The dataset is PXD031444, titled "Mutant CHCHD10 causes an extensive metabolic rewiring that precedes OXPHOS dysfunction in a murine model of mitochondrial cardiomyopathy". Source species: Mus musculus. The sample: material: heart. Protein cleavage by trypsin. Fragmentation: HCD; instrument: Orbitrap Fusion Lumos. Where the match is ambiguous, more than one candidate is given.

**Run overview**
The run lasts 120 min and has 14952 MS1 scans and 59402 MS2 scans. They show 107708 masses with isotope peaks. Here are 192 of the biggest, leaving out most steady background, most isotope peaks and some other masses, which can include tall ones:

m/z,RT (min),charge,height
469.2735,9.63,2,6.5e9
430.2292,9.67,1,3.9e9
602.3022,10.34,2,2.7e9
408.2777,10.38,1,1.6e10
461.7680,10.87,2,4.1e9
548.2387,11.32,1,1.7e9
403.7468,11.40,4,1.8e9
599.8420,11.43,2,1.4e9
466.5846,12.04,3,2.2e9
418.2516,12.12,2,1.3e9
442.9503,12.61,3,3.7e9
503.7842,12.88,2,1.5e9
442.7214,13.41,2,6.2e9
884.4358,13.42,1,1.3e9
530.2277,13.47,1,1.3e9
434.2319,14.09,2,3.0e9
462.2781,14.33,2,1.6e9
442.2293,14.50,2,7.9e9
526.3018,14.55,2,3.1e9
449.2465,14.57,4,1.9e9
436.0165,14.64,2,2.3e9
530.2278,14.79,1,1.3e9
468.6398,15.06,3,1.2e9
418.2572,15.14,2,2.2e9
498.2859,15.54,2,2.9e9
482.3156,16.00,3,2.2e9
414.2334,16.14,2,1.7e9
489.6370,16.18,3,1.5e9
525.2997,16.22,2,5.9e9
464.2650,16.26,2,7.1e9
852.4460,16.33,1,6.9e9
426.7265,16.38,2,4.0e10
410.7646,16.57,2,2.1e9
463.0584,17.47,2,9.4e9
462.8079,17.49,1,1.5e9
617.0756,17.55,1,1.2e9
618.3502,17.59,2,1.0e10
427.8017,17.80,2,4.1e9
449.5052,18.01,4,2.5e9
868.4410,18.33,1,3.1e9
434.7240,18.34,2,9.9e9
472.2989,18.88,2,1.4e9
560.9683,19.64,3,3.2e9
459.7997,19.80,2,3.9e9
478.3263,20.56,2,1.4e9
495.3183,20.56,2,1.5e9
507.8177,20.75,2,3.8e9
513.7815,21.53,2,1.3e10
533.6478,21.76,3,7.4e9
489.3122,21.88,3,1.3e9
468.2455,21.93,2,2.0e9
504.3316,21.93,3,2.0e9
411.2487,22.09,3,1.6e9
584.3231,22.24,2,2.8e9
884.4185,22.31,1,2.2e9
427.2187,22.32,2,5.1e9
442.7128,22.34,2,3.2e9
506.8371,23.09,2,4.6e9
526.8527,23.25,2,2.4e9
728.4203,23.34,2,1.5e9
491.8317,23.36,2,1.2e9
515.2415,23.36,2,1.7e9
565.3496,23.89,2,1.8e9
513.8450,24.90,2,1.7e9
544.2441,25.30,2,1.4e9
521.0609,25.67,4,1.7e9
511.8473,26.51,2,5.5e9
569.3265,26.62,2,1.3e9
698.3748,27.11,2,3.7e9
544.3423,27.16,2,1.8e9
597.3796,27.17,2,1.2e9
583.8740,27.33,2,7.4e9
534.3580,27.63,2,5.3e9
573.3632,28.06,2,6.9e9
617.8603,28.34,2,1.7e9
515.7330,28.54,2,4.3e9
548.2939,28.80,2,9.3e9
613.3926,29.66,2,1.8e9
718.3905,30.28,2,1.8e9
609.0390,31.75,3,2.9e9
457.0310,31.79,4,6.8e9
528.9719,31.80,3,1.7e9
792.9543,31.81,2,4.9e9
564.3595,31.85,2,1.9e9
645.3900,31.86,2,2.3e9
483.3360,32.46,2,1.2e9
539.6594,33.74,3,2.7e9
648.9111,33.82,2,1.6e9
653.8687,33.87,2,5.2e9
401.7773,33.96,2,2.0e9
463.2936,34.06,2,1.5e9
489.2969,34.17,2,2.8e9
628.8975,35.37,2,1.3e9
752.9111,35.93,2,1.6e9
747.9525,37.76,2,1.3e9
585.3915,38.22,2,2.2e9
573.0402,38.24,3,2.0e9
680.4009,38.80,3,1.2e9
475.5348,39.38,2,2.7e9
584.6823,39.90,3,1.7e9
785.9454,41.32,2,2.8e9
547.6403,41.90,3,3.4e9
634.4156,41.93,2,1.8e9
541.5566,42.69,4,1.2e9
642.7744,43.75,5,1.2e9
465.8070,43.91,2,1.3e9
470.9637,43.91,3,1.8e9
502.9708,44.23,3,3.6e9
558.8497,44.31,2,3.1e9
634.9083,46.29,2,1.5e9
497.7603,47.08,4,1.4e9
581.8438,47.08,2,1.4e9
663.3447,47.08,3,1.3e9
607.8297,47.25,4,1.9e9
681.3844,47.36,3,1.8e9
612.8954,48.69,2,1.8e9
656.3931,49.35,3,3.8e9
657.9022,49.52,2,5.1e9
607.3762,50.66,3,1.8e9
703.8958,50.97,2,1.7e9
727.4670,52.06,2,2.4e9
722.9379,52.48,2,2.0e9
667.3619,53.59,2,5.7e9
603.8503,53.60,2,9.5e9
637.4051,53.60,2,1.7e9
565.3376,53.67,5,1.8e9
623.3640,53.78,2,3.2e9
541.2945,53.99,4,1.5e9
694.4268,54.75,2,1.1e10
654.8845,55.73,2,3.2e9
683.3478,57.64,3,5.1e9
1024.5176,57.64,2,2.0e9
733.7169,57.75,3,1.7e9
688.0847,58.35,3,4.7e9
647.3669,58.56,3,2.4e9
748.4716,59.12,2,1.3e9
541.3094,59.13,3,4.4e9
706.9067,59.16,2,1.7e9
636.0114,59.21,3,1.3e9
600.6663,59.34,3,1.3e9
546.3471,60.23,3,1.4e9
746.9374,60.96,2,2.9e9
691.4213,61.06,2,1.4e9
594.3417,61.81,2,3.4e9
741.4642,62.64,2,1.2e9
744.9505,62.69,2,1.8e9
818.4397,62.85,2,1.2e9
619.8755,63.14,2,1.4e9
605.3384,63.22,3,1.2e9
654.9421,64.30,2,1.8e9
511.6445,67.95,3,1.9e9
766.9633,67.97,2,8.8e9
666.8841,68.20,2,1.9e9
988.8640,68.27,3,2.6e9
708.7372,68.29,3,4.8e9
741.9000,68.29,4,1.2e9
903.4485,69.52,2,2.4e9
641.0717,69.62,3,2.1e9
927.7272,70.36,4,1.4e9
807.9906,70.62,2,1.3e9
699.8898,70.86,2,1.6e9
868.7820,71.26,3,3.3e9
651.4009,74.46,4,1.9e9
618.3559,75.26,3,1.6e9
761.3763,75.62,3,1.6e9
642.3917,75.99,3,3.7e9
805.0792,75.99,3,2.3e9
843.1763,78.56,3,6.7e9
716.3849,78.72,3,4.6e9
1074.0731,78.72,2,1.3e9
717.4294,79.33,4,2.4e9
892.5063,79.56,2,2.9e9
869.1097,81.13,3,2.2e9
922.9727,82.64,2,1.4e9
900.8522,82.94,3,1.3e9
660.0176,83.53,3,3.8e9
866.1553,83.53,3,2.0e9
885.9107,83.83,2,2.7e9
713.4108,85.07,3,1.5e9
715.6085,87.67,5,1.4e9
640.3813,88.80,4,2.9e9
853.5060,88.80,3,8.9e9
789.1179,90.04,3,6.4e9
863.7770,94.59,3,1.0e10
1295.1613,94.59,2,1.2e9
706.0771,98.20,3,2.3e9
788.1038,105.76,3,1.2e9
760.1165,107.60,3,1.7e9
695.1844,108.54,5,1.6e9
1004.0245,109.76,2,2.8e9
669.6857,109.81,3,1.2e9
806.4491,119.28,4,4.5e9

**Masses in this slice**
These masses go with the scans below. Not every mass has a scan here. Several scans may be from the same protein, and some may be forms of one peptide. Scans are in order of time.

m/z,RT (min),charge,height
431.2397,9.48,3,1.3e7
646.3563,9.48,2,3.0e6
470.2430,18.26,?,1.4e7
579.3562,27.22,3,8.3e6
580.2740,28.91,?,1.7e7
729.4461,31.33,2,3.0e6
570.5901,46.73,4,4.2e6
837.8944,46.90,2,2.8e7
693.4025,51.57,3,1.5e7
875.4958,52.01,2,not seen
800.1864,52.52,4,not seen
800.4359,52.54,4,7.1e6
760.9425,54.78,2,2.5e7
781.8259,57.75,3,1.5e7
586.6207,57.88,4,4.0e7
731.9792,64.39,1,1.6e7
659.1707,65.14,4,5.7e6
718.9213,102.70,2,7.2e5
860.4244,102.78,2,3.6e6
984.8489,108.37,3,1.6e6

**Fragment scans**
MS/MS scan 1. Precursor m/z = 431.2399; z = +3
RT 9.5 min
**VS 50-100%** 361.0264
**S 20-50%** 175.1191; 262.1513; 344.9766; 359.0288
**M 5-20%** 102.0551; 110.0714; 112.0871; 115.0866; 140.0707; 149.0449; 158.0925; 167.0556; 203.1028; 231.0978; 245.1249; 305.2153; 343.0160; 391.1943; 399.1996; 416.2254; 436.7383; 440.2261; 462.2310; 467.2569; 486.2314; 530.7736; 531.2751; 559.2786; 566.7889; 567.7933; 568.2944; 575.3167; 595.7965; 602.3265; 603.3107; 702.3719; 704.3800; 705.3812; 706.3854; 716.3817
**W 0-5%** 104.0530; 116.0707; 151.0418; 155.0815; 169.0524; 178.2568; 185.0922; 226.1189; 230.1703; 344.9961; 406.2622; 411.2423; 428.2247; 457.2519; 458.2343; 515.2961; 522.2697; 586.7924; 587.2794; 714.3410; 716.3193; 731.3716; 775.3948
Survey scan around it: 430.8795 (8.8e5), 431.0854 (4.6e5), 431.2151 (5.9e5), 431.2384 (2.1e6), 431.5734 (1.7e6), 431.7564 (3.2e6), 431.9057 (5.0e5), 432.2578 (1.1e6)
Assignments: 112.09 [Imm-R-NH3], 158.09 [y1-NH3], 175.12 [y1], 245.12 [y2-NH3], 262.15 [y2], 305.22 [intact tag], 399.20 [y4-NH3], 416.23 [y4], 428.22 [y8-NH3++], 436.74 [y8++], 457.25 [internal RNSV], 467.26 [b6++], 515.30 [y5], 602.33 [y6]
Best match: [TMTpro]-DRNSVGPSR
Confidence: almost certain, 99%
Close rivals: -

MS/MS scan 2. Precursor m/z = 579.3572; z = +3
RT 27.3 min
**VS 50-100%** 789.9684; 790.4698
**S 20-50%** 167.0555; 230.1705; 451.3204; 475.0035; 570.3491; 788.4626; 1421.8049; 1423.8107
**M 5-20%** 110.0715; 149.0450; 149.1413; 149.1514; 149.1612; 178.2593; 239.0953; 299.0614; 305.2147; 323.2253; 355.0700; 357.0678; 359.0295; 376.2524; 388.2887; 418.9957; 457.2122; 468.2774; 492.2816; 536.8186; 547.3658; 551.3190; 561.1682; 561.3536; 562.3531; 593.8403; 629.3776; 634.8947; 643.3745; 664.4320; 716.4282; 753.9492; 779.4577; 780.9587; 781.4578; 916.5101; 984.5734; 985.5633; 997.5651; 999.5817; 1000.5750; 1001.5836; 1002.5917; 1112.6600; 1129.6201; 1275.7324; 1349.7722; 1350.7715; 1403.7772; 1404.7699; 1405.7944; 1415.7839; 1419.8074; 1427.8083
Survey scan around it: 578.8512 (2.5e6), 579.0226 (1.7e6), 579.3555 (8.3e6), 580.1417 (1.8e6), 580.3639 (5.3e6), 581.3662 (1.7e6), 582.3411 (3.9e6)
Assignments: 305.21 [intact tag], 451.32 [y1], 468.28 [b1], 536.82 [b4++], 593.84 [b5++], 634.89 [y6++], 643.37 [b6++], 664.43 [y3], 779.46 [y4]
Best match: [TMTpro]-YGK[TMTpro]DNVK[TMTpro]
Confidence: highly likely, 90%
Close rivals: -

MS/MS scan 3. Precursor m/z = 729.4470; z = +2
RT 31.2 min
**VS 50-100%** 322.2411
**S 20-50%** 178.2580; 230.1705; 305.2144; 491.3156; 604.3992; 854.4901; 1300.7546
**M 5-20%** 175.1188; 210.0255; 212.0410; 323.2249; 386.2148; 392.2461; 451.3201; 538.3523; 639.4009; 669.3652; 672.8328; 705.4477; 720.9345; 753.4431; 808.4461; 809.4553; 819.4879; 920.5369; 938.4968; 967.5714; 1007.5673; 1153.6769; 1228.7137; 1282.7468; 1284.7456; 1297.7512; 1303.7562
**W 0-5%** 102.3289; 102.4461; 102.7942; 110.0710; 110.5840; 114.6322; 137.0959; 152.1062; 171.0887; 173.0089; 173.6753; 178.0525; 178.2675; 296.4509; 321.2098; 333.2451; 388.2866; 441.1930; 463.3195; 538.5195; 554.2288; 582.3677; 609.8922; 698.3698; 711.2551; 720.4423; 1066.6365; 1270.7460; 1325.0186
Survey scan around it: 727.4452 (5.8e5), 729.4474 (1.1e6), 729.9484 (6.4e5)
Assignments: 305.21 [intact tag], 392.25 [b1], 451.32 [y1], 463.32 [a2], 491.32 [b2], 538.35 [y2], 604.40 [b3], 639.40 [y3], 705.45 [b4], 720.44 [parent-H2O++], 720.93 [parent-NH3++], 753.44 [y4], 819.49 [b5], 854.49 [y5], 920.54 [b6], 967.57 [y6], 1007.57 [b7], 1066.64 [y7]
Best match: [TMTpro]-SVITNTSK[TMTpro]
Confidence: almost certain, 99%
Close rivals: -

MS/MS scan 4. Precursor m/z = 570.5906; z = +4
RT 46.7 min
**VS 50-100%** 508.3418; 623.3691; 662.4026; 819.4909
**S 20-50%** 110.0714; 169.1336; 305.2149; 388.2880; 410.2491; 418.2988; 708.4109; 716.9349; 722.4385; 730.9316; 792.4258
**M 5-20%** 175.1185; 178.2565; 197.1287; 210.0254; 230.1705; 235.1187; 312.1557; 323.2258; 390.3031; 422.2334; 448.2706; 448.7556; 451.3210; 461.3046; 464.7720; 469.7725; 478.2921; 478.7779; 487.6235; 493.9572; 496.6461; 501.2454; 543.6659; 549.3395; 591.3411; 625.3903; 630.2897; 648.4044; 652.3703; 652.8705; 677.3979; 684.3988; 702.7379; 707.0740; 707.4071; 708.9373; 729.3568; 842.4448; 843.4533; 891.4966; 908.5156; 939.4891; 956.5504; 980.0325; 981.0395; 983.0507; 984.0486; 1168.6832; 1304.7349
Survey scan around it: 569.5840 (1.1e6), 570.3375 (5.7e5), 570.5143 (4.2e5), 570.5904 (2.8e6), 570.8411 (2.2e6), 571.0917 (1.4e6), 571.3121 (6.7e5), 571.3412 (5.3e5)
Assignments: 110.07 [Imm-H], 169.13 [internal PV-CO], 197.13 [internal PV], 235.12 [internal HP], 305.21 [intact tag], 312.16 [internal PVD], 390.30 [a1], 410.25 [y5++], 418.30 [b1], 451.32 [y1], 469.77 [y6-H2O++], 478.78 [y6++], 487.62 [b7+++], 496.65 [y8+++], 508.34 [y2], 549.34 [b2], 591.34 [b10+++], 623.37 [y3], 662.40 [b6++], 677.40 [b3], 722.44 [y4], 730.93 [b7++], 792.43 [b4], 819.49 [y5], 891.50 [b5], 956.55 [y6]
Best match: [TMTpro]-IMQDVK[TMTpro]HPVDGK[TMTpro]
Confidence: almost certain, 99%
Close rivals: -

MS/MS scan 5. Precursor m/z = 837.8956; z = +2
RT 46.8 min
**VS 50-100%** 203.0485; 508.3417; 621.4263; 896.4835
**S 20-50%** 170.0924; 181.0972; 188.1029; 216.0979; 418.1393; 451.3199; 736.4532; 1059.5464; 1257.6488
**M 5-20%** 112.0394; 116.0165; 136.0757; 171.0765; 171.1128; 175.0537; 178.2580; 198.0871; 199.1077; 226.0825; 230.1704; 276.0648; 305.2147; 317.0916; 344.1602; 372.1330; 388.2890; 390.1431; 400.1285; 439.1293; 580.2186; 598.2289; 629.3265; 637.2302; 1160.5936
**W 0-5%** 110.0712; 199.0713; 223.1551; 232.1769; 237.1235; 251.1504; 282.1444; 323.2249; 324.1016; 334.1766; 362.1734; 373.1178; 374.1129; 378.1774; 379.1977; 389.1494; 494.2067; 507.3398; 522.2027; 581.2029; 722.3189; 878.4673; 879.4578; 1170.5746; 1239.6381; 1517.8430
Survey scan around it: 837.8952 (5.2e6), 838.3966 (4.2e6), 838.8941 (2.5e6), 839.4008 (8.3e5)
Assignments: 136.08 [Imm-Y], 171.11 [internal LG], 175.05 [a1], 181.10 [internal TP-H2O], 188.10 [internal NT-CO], 198.09 [internal NT-H2O], 199.11 [internal TP], 203.05 [b1], 216.10 [internal NT], 276.06 [internal C[Carbamidomethyl]D], 305.21 [intact tag], 317.09 [b2], 324.10 [internal YC[Carbamidomethyl]], 344.16 [internal PTY-H2O], 362.17 [internal PTY], 389.15 [internal C[Carbamidomethyl]DL], 390.14 [a3], 400.13 [b3-H2O], 418.14 [b3], 439.13 [internal YC[Carbamidomethyl]D], 451.32 [y1], 508.34 [y2], 522.20 [internal PTYC[Carbamidomethyl]], 598.23 [b5-H2O], 621.43 [y3], 629.33 [y8++], 637.23 [internal PTYC[Carbamidomethyl]D], 736.45 [y4], 878.47 [y5-H2O], 879.46 [y5-NH3], 896.48 [y5], 1059.55 [y6], 1160.59 [y7], 1239.64 [y8-H2O], 1257.65 [y8]
Best match: [Acetyl]-C[Carbamidomethyl]NTPTYC[Carbamidomethyl]DLGK[TMTpro]
Confidence: almost certain, 99%
Close rivals: -

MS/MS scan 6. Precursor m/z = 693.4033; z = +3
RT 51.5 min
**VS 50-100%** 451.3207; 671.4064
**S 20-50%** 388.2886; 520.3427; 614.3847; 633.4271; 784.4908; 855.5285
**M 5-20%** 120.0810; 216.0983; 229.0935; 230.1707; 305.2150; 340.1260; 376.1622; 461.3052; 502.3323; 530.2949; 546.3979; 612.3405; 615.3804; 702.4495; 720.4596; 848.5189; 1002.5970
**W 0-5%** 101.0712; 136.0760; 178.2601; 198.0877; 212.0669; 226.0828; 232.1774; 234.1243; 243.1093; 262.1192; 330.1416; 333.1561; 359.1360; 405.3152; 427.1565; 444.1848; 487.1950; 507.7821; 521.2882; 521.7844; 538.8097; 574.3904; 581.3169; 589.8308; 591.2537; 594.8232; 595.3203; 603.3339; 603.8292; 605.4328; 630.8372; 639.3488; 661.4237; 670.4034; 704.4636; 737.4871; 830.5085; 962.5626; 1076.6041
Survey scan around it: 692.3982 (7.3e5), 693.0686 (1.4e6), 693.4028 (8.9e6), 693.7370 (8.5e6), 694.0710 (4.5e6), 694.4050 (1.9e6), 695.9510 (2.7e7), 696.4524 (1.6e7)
Assignments: 101.07 [Imm-Q], 120.08 [Imm-F], 136.08 [Imm-Y], 198.09 [internal SQ-H2O], 216.10 [internal SQ], 229.09 [internal NN], 234.12 [internal NF-CO], 243.11 [internal QN], 262.12 [internal NF], 305.22 [intact tag], 330.14 [internal SQN], 333.16 [internal NFA], 376.16 [internal NNF], 444.18 [internal SQNN], 451.32 [y1], 502.33 [b2-H2O], 520.34 [b2], 530.29 [b7-NH3++], 538.81 [b7++], 546.40 [internal K[TMTpro]L], 603.33 [b8-H2O++], 603.83 [b8-NH3++], 605.43 [a3], 612.34 [b8++], 614.38 [y2], 633.43 [b3], 639.35 [b9-NH3++], 671.41 [y3], 702.45 [b4-H2O], 720.46 [b4], 784.49 [y4], 830.51 [b5-H2O], 848.52 [b5], 855.53 [y5], 962.56 [b6], 1002.60 [y6], 1076.60 [b7]
Best match: SK[TMTpro]LSQNNFALGYK[TMTpro]
Confidence: almost certain, 99%
Close rivals: -

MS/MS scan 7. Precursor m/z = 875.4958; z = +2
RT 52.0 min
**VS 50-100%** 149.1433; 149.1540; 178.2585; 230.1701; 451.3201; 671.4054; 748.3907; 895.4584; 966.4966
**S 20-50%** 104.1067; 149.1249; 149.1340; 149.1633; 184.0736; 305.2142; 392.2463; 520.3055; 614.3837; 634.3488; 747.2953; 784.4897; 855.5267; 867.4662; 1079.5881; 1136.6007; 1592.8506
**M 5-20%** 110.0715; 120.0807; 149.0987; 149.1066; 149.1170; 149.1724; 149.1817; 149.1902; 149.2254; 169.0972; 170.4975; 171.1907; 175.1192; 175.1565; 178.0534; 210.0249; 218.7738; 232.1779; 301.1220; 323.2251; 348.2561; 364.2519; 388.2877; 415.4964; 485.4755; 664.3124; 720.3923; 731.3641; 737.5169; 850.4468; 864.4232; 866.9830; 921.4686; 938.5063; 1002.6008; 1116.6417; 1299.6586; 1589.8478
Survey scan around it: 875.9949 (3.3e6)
Against scan 6, this peptide measures about 328.21 Da lighter. Shared peaks include that scan's y1, y2, y3, y4, y5 and y6. Shifted by that mass: scan 6's b4 to 392.25 (b1 here), b5 to 520.31 (b2 here), b6 to 634.35 (b3 here), b7 to 748.39 (b4 here).
Assignments: 120.08 [Imm-F], 305.21 [intact tag], 364.25 [a1], 392.25 [b1], 451.32 [y1], 520.31 [b2], 614.38 [y2], 634.35 [b3], 671.41 [y3], 720.39 [a4], 731.36 [b4-NH3], 748.39 [b4], 784.49 [y4], 855.53 [y5], 866.98 [parent-NH3++], 867.47 [a5], 895.46 [b5], 938.51 [a6], 966.50 [b6], 1002.60 [y6], 1079.59 [b7], 1116.64 [y7], 1136.60 [b8], 1299.66 [b9]
Best match: [TMTpro]-SQNNFALGYK[TMTpro]
Confidence: almost certain, 99%
Close rivals: -

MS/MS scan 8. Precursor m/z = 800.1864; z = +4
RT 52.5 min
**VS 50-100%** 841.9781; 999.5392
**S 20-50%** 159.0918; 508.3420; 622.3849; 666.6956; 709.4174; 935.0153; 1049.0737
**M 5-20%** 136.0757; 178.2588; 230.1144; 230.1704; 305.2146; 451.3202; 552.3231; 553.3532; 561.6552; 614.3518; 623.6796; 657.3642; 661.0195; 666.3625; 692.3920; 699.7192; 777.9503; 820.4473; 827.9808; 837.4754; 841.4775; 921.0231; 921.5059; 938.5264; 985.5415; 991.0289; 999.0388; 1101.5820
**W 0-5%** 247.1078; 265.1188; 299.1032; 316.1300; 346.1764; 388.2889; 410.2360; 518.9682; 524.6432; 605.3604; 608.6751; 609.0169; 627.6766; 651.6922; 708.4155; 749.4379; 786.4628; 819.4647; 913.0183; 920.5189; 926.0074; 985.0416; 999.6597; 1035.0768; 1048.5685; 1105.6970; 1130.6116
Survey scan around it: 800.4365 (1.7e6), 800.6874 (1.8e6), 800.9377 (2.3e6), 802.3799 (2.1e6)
Assignments: 136.08 [Imm-Y], 159.09 [Imm-W], 230.11 [internal TQ], 247.11 [internal YT-H2O], 265.12 [internal YT], 305.21 [intact tag], 316.13 [internal WE], 410.24 [y5-H2O++], 451.32 [y1], 508.34 [y2], 518.97 [b9+++], 553.35 [b4++], 561.66 [b10+++], 605.36 [y3-NH3], 622.38 [y3], 623.68 [b11+++], 666.70 [b12+++], 692.39 [y4-NH3], 699.72 [b13+++], 709.42 [y4], 749.44 [b8++], 777.95 [b9++], 819.46 [y5-H2O], 820.45 [y5-NH3], 837.48 [y5], 841.98 [b10++], 920.52 [y6-H2O], 921.51 [y6-NH3], 926.01 [b11-H2O++], 935.02 [b11++], 938.53 [y6], 991.03 [b12-NH3++], 999.54 [b12++], 1049.07 [b13++], 1101.58 [y7], 1105.70 [b4], 1130.61 [b14++]
Best match: [TMTpro]-K[TMTpro]RPDFASSGQWEVYTQSNGK[TMTpro]
Confidence: almost certain, 99%
Close rivals: -

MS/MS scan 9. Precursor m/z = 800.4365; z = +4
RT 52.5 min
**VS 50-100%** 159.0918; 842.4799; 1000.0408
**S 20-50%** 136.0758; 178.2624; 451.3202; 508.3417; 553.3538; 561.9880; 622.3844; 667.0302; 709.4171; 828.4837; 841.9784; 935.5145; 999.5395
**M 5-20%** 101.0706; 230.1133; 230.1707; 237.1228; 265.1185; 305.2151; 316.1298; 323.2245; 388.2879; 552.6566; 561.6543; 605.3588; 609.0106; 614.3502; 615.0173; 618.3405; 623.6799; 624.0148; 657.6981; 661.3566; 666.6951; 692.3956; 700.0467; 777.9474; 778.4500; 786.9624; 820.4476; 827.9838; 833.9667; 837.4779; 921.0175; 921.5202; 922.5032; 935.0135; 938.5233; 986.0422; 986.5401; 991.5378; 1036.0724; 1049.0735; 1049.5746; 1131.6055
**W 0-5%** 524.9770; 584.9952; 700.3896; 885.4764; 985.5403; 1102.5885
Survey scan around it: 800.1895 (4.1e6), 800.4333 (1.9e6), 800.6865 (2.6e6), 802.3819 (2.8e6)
Assignments: 101.07 [Imm-Q], 136.08 [Imm-Y], 159.09 [Imm-W], 230.11 [internal TQ], 237.12 [internal YT-CO], 265.12 [internal YT], 305.22 [intact tag], 316.13 [internal WE], 451.32 [y1], 508.34 [y2], 553.35 [b4++], 561.65 [b10+++], 561.99 [b10+++ isotope], 605.36 [y3-NH3], 622.38 [y3], 623.68 [b11+++], 624.01 [b11+++ isotope], 666.70 [b12+++], 667.03 [b12+++ isotope], 692.40 [y4-NH3], 709.42 [y4], 777.95 [b9++], 778.45 [b9++ isotope], 820.45 [y5-NH3], 837.48 [y5], 841.98 [b10++], 842.48 [b10++ isotope], 935.01 [b11++], 935.51 [b11++ isotope], 938.52 [y6], 999.54 [b12++], 1000.04 [b12++ isotope], 1049.07 [b13++], 1049.57 [b13++ isotope]
Best match: [TMTpro]-K[TMTpro]RPDFASSGQWEVYTQSNGK[TMTpro] via the M+1 peak
Confidence: almost certain, 99%
Close rivals: -

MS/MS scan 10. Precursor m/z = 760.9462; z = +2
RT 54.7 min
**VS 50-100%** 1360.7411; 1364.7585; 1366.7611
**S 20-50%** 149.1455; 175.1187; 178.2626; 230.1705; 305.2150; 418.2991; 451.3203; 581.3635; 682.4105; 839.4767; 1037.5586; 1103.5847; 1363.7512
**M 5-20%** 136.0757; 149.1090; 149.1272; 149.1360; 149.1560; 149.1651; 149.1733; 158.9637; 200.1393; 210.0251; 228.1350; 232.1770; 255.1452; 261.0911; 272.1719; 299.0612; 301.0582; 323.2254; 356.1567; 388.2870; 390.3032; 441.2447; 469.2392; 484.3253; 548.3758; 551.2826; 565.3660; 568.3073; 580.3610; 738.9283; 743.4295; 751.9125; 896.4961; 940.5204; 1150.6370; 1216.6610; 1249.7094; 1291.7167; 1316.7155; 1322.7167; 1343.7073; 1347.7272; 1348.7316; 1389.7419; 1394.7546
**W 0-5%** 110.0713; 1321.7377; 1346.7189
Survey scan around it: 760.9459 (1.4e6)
Assignments: 136.08 [Imm-Y], 175.12 [y1], 255.15 [y2-NH3], 272.17 [y2], 305.22 [intact tag], 356.16 [internal PSGN], 390.30 [a1], 418.30 [b1], 469.24 [internal PSGNI], 484.33 [y4], 568.31 [internal PSGNIV], 581.36 [b2], 682.41 [b3], 839.48 [y8], 940.52 [y9], 1037.56 [b7], 1103.58 [y10], 1150.64 [b8], 1249.71 [b9]
Best match: [TMTpro]-LYTPSGNIVPR
Confidence: almost certain, 99%
Close rivals: -

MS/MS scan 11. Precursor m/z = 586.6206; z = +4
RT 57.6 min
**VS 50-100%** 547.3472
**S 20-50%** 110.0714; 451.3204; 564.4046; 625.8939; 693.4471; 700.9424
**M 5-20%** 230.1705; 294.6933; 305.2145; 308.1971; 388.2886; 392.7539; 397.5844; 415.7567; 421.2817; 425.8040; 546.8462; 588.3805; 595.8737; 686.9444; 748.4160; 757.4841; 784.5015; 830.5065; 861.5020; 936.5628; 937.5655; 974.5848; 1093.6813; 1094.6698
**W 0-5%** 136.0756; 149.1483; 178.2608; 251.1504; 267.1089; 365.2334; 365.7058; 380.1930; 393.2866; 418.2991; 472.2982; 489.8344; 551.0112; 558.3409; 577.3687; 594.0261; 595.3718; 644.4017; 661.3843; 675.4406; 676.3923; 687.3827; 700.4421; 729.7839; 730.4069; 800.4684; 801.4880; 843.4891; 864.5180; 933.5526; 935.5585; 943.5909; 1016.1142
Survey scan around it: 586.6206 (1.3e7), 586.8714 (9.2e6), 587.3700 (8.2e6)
Assignments: 110.07 [Imm-H], 251.15 [internal IH], 267.11 [internal HE], 305.21 [intact tag], 308.20 [internal PPI], 380.19 [internal IHE], 415.76 [y4++], 418.30 [b1], 421.28 [internal PPII], 425.80 [b2++], 451.32 [y1], 472.30 [y5++], 489.83 [b3++], 547.35 [b4++], 551.01 [b9+++], 558.34 [internal PPIIH], 564.40 [y2], 577.37 [y7++], 594.03 [b10+++], 595.87 [b5++], 625.89 [y8++], 644.40 [b6++], 675.44 [y3-H2O], 676.39 [internal K[TMTpro]QD], 687.38 [internal PPIIHE], 693.45 [y3], 700.94 [b7++], 757.48 [b8++], 830.51 [y4], 943.59 [y5], 1093.68 [b4]
Best match: [TMTpro]-LK[TMTpro]QDPPIIHELK[TMTpro]
Confidence: almost certain, 99%
Close rivals: -

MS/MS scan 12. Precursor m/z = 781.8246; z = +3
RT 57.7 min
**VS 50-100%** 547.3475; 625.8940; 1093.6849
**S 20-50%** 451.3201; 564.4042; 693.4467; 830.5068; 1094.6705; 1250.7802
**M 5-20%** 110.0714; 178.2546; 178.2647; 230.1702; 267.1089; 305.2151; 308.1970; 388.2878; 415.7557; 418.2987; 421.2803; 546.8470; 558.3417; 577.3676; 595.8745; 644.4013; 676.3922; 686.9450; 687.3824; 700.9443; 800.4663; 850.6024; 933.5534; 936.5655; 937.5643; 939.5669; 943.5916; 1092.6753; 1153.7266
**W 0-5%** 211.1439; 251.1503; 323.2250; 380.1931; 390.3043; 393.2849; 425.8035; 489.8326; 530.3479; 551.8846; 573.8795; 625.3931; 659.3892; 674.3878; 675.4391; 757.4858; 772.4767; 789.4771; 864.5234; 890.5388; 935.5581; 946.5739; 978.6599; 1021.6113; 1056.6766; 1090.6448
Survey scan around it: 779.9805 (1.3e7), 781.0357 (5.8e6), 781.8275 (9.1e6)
Same neutral mass as scan 11, in a different charge state and at about the same time. The peaks in common include scan 11's y1, y2, y3, y4, y4++, y5, y7++ and y8++.
Assignments: 110.07 [Imm-H], 211.14 [internal PI], 251.15 [internal IH], 267.11 [internal HE], 305.22 [intact tag], 308.20 [internal PPI], 380.19 [internal IHE], 390.30 [a1], 415.76 [y4++], 418.30 [b1], 421.28 [internal PPII], 425.80 [b2++], 451.32 [y1], 489.83 [b3++], 547.35 [b4++], 558.34 [internal PPIIH], 564.40 [y2], 577.37 [y7++], 595.87 [b5++], 625.89 [y8++], 644.40 [b6++], 675.44 [y3-H2O], 676.39 [internal K[TMTpro]QD], 687.38 [internal PPIIHE], 693.45 [y3], 700.94 [b7++], 757.49 [b8++], 830.51 [y4], 850.60 [b2], 890.54 [b10++], 943.59 [y5], 978.66 [b3], 1056.68 [y6], 1093.68 [b4], 1153.73 [y7], 1250.78 [y8]
Best match: [TMTpro]-LK[TMTpro]QDPPIIHELK[TMTpro]
Confidence: almost certain, 99%
Close rivals: -

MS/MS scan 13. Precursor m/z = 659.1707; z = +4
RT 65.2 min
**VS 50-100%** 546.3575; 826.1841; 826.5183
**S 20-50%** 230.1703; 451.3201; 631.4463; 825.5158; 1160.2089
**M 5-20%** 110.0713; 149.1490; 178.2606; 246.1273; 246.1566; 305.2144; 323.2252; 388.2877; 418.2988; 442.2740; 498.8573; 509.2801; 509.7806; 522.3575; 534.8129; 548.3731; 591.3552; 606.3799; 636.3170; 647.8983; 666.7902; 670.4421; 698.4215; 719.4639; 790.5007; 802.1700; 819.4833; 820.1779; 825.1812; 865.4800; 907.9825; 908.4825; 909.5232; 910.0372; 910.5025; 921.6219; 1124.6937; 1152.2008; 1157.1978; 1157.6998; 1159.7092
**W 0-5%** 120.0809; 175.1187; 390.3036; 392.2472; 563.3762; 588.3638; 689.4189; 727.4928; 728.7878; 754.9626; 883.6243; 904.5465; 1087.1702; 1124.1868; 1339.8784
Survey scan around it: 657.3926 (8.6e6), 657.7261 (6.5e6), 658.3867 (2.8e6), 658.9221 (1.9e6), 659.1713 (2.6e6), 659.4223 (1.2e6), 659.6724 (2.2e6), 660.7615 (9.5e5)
Assignments: 305.21 [intact tag], 392.25 [b1], 451.32 [y1], 498.86 [y3++], 534.81 [b4++], 563.38 [y4++], 591.36 [b5++], 636.32 [b3], 647.90 [b6++], 666.79 [y9+++], 670.44 [y6++], 689.42 [b7-H2O++], 698.42 [b7++], 754.96 [b8++], 819.48 [b9++], 883.62 [y2], 1339.88 [y6]
Best match: [TMTpro]-SEDK[TMTpro]ILTIEIK[TMTpro]K[TMTpro]
Confidence: almost certain, 99%
Close rivals: -

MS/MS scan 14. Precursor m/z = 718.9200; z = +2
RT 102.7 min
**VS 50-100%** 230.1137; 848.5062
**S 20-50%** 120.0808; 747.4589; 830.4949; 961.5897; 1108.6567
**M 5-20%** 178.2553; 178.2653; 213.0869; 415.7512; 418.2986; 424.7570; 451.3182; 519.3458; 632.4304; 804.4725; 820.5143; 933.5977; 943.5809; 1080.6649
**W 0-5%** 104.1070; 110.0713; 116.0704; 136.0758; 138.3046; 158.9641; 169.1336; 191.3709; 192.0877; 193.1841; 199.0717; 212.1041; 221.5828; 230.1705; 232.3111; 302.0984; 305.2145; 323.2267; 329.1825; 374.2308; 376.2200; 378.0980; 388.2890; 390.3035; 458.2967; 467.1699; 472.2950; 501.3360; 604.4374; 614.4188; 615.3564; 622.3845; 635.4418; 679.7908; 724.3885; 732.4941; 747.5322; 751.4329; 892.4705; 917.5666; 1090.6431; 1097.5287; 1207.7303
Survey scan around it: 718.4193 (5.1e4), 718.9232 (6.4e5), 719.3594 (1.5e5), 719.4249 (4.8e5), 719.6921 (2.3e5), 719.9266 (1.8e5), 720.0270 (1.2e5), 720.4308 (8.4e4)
Assignments: 120.08 [Imm-F], 212.10 [y2-H2O], 213.09 [y2-NH3], 230.11 [y2], 305.21 [intact tag], 329.18 [y3], 390.30 [a1], 418.30 [b1], 501.34 [b2-H2O], 519.35 [b2], 604.44 [a3], 614.42 [b3-H2O], 632.43 [b3], 747.46 [b4], 820.51 [a5], 830.49 [b5-H2O], 848.51 [b5], 933.60 [a6], 943.58 [b6-H2O], 961.59 [b6], 1080.66 [a7], 1090.64 [b7-H2O], 1108.66 [b7], 1207.73 [b8]
Best match: [TMTpro]-LTLDTIFVPN
Confidence: almost certain, 99%
Close rivals: -

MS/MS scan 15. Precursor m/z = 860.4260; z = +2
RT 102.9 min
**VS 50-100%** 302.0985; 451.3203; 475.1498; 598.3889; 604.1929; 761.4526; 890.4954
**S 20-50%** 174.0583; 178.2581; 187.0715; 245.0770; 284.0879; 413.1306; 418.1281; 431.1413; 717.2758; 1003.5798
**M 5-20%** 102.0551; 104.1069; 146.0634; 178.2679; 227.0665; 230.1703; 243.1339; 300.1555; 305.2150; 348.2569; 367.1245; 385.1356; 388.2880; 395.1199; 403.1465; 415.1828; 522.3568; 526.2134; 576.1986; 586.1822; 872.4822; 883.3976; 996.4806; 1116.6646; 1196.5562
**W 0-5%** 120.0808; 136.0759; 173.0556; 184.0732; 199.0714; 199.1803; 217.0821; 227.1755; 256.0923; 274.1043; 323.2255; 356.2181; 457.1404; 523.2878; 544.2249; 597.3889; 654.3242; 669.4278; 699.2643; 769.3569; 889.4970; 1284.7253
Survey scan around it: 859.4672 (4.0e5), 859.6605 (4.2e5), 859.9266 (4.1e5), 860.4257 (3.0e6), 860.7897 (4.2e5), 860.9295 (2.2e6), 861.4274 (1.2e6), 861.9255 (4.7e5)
Assignments: 102.06 [Imm-E], 120.08 [Imm-F], 136.08 [Imm-Y], 146.06 [a1], 173.06 [internal DG], 174.06 [b1], 187.07 [internal GE], 199.18 [internal LI-CO], 217.08 [internal ED-CO], 227.07 [internal ED-H2O], 227.18 [internal LI], 243.13 [internal EL], 245.08 [internal ED], 284.09 [internal EDG-H2O], 300.16 [internal GEL], 302.10 [internal EDG], 305.22 [intact tag], 356.22 [internal ELI], 415.18 [internal DGEL], 418.13 [b3], 431.14 [internal EDGE], 451.32 [y1], 457.14 [b4-H2O], 475.15 [b4], 576.20 [a5], 586.18 [b5-H2O], 598.39 [y2], 604.19 [b5], 699.26 [b6-H2O], 717.28 [b6], 761.45 [y3], 872.48 [y4-H2O], 890.50 [y4], 1003.58 [y5], 1116.66 [y6], 1284.73 [y8-H2O]
Best match: [Acetyl]-MEDGELIEYFK[TMTpro]
Confidence: almost certain, 99%
Close rivals: -

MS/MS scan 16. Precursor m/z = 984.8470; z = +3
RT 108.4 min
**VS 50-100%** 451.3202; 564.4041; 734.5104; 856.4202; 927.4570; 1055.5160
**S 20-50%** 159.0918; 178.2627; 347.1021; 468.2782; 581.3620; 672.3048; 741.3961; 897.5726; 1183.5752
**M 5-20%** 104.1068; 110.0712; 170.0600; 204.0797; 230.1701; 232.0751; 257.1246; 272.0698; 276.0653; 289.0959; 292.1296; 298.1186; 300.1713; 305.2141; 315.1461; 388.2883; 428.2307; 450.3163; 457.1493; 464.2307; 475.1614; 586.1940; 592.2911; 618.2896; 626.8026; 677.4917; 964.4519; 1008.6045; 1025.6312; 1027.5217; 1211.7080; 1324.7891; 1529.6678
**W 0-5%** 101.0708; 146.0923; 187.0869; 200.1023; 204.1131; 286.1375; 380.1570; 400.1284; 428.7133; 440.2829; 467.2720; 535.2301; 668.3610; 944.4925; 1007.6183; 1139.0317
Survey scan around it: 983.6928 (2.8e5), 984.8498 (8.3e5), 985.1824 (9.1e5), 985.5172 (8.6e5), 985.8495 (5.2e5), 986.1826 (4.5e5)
Assignments: 101.07 [Imm-Q], 159.09 [Imm-W], 200.10 [internal AQ], 204.08 [internal C[Carbamidomethyl]A-CO], 232.08 [internal C[Carbamidomethyl]A], 257.12 [internal QQ], 276.07 [internal C[Carbamidomethyl]D], 286.14 [internal ADV], 289.10 [internal QC[Carbamidomethyl]], 292.13 [internal QY], 300.17 [internal IW], 305.21 [intact tag], 315.15 [internal WQ], 347.10 [internal C[Carbamidomethyl]DA], 428.23 [internal IWQ], 440.28 [a1], 451.32 [y1], 468.28 [b1], 475.16 [internal C[Carbamidomethyl]DAQ], 535.23 [internal WQYG], 564.40 [y2], 581.36 [b2], 677.49 [y3], 734.51 [y4], 741.40 [b3], 856.42 [b4], 897.57 [y5], 927.46 [b5], 1008.60 [y6-NH3], 1025.63 [y6], 1027.52 [a6], 1055.52 [b6], 1183.58 [b7], 1211.71 [y7], 1324.79 [y8], 1529.67 [b10]
Best match: [TMTpro]-YLC[Carbamidomethyl]DAQQC[Carbamidomethyl]ADVIWQYGLLK[TMTpro]
Confidence: almost certain, 99%
Close rivals: -

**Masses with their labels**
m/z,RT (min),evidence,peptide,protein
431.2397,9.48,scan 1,[TMTpro]-DRNSVGPSR,Dnajb4
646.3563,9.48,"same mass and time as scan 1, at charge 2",[TMTpro]-DRNSVGPSR,Dnajb4
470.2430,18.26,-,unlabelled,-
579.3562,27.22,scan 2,[TMTpro]-YGK[TMTpro]DNVK[TMTpro],Gsr
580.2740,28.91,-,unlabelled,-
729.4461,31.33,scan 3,[TMTpro]-SVITNTSK[TMTpro],Fmo2
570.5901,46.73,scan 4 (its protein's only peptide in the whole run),[TMTpro]-IMQDVK[TMTpro]HPVDGK[TMTpro],Tfrc (rests on one peptide)
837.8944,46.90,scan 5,[Acetyl]-C[Carbamidomethyl]NTPTYC[Carbamidomethyl]DLGK[TMTpro],Vdac3
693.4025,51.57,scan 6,SK[TMTpro]LSQNNFALGYK[TMTpro],Vdac3
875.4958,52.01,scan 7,[TMTpro]-SQNNFALGYK[TMTpro],Vdac3
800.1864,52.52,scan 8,[TMTpro]-K[TMTpro]RPDFASSGQWEVYTQSNGK[TMTpro],Fmo2
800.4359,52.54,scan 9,[TMTpro]-K[TMTpro]RPDFASSGQWEVYTQSNGK[TMTpro] via the M+1 peak,Fmo2
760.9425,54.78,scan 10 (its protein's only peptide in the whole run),[TMTpro]-LYTPSGNIVPR,Tmem177 (rests on one peptide)
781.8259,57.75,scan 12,[TMTpro]-LK[TMTpro]QDPPIIHELK[TMTpro],Dnajb4
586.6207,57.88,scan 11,[TMTpro]-LK[TMTpro]QDPPIIHELK[TMTpro],Dnajb4
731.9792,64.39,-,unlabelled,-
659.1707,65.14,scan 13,[TMTpro]-SEDK[TMTpro]ILTIEIK[TMTpro]K[TMTpro],Dnajb4
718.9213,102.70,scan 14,[TMTpro]-LTLDTIFVPN,Vdac3
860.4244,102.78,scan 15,[Acetyl]-MEDGELIEYFK[TMTpro],Eif2b1
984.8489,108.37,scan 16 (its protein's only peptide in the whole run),[TMTpro]-YLC[Carbamidomethyl]DAQQC[Carbamidomethyl]ADVIWQYGLLK[TMTpro],Lancl1 (rests on one peptide)

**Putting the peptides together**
- Scans 1, 11, 12 and 13: 3 peptides of DnaJ homolog subfamily B member 4 (Dnajb4, Q9D832). These scans cover residues 145-165 and 195-206 of its 337 residues.
- Scans 3, 8 and 9: 2 peptides of Dimethylaniline monooxygenase [N-oxide-forming] 2 (Fmo2, Q8K2I3). These scans cover residues 57-64 and 115-134 of its 535 residues.
- Scans 5, 6, 7 and 14: 4 peptides of Non-selective voltage-gated ion channel VDAC3 (Vdac3, Q60931). These scans cover residues 2-12, 97-106 and 162-174 of its 283 residues.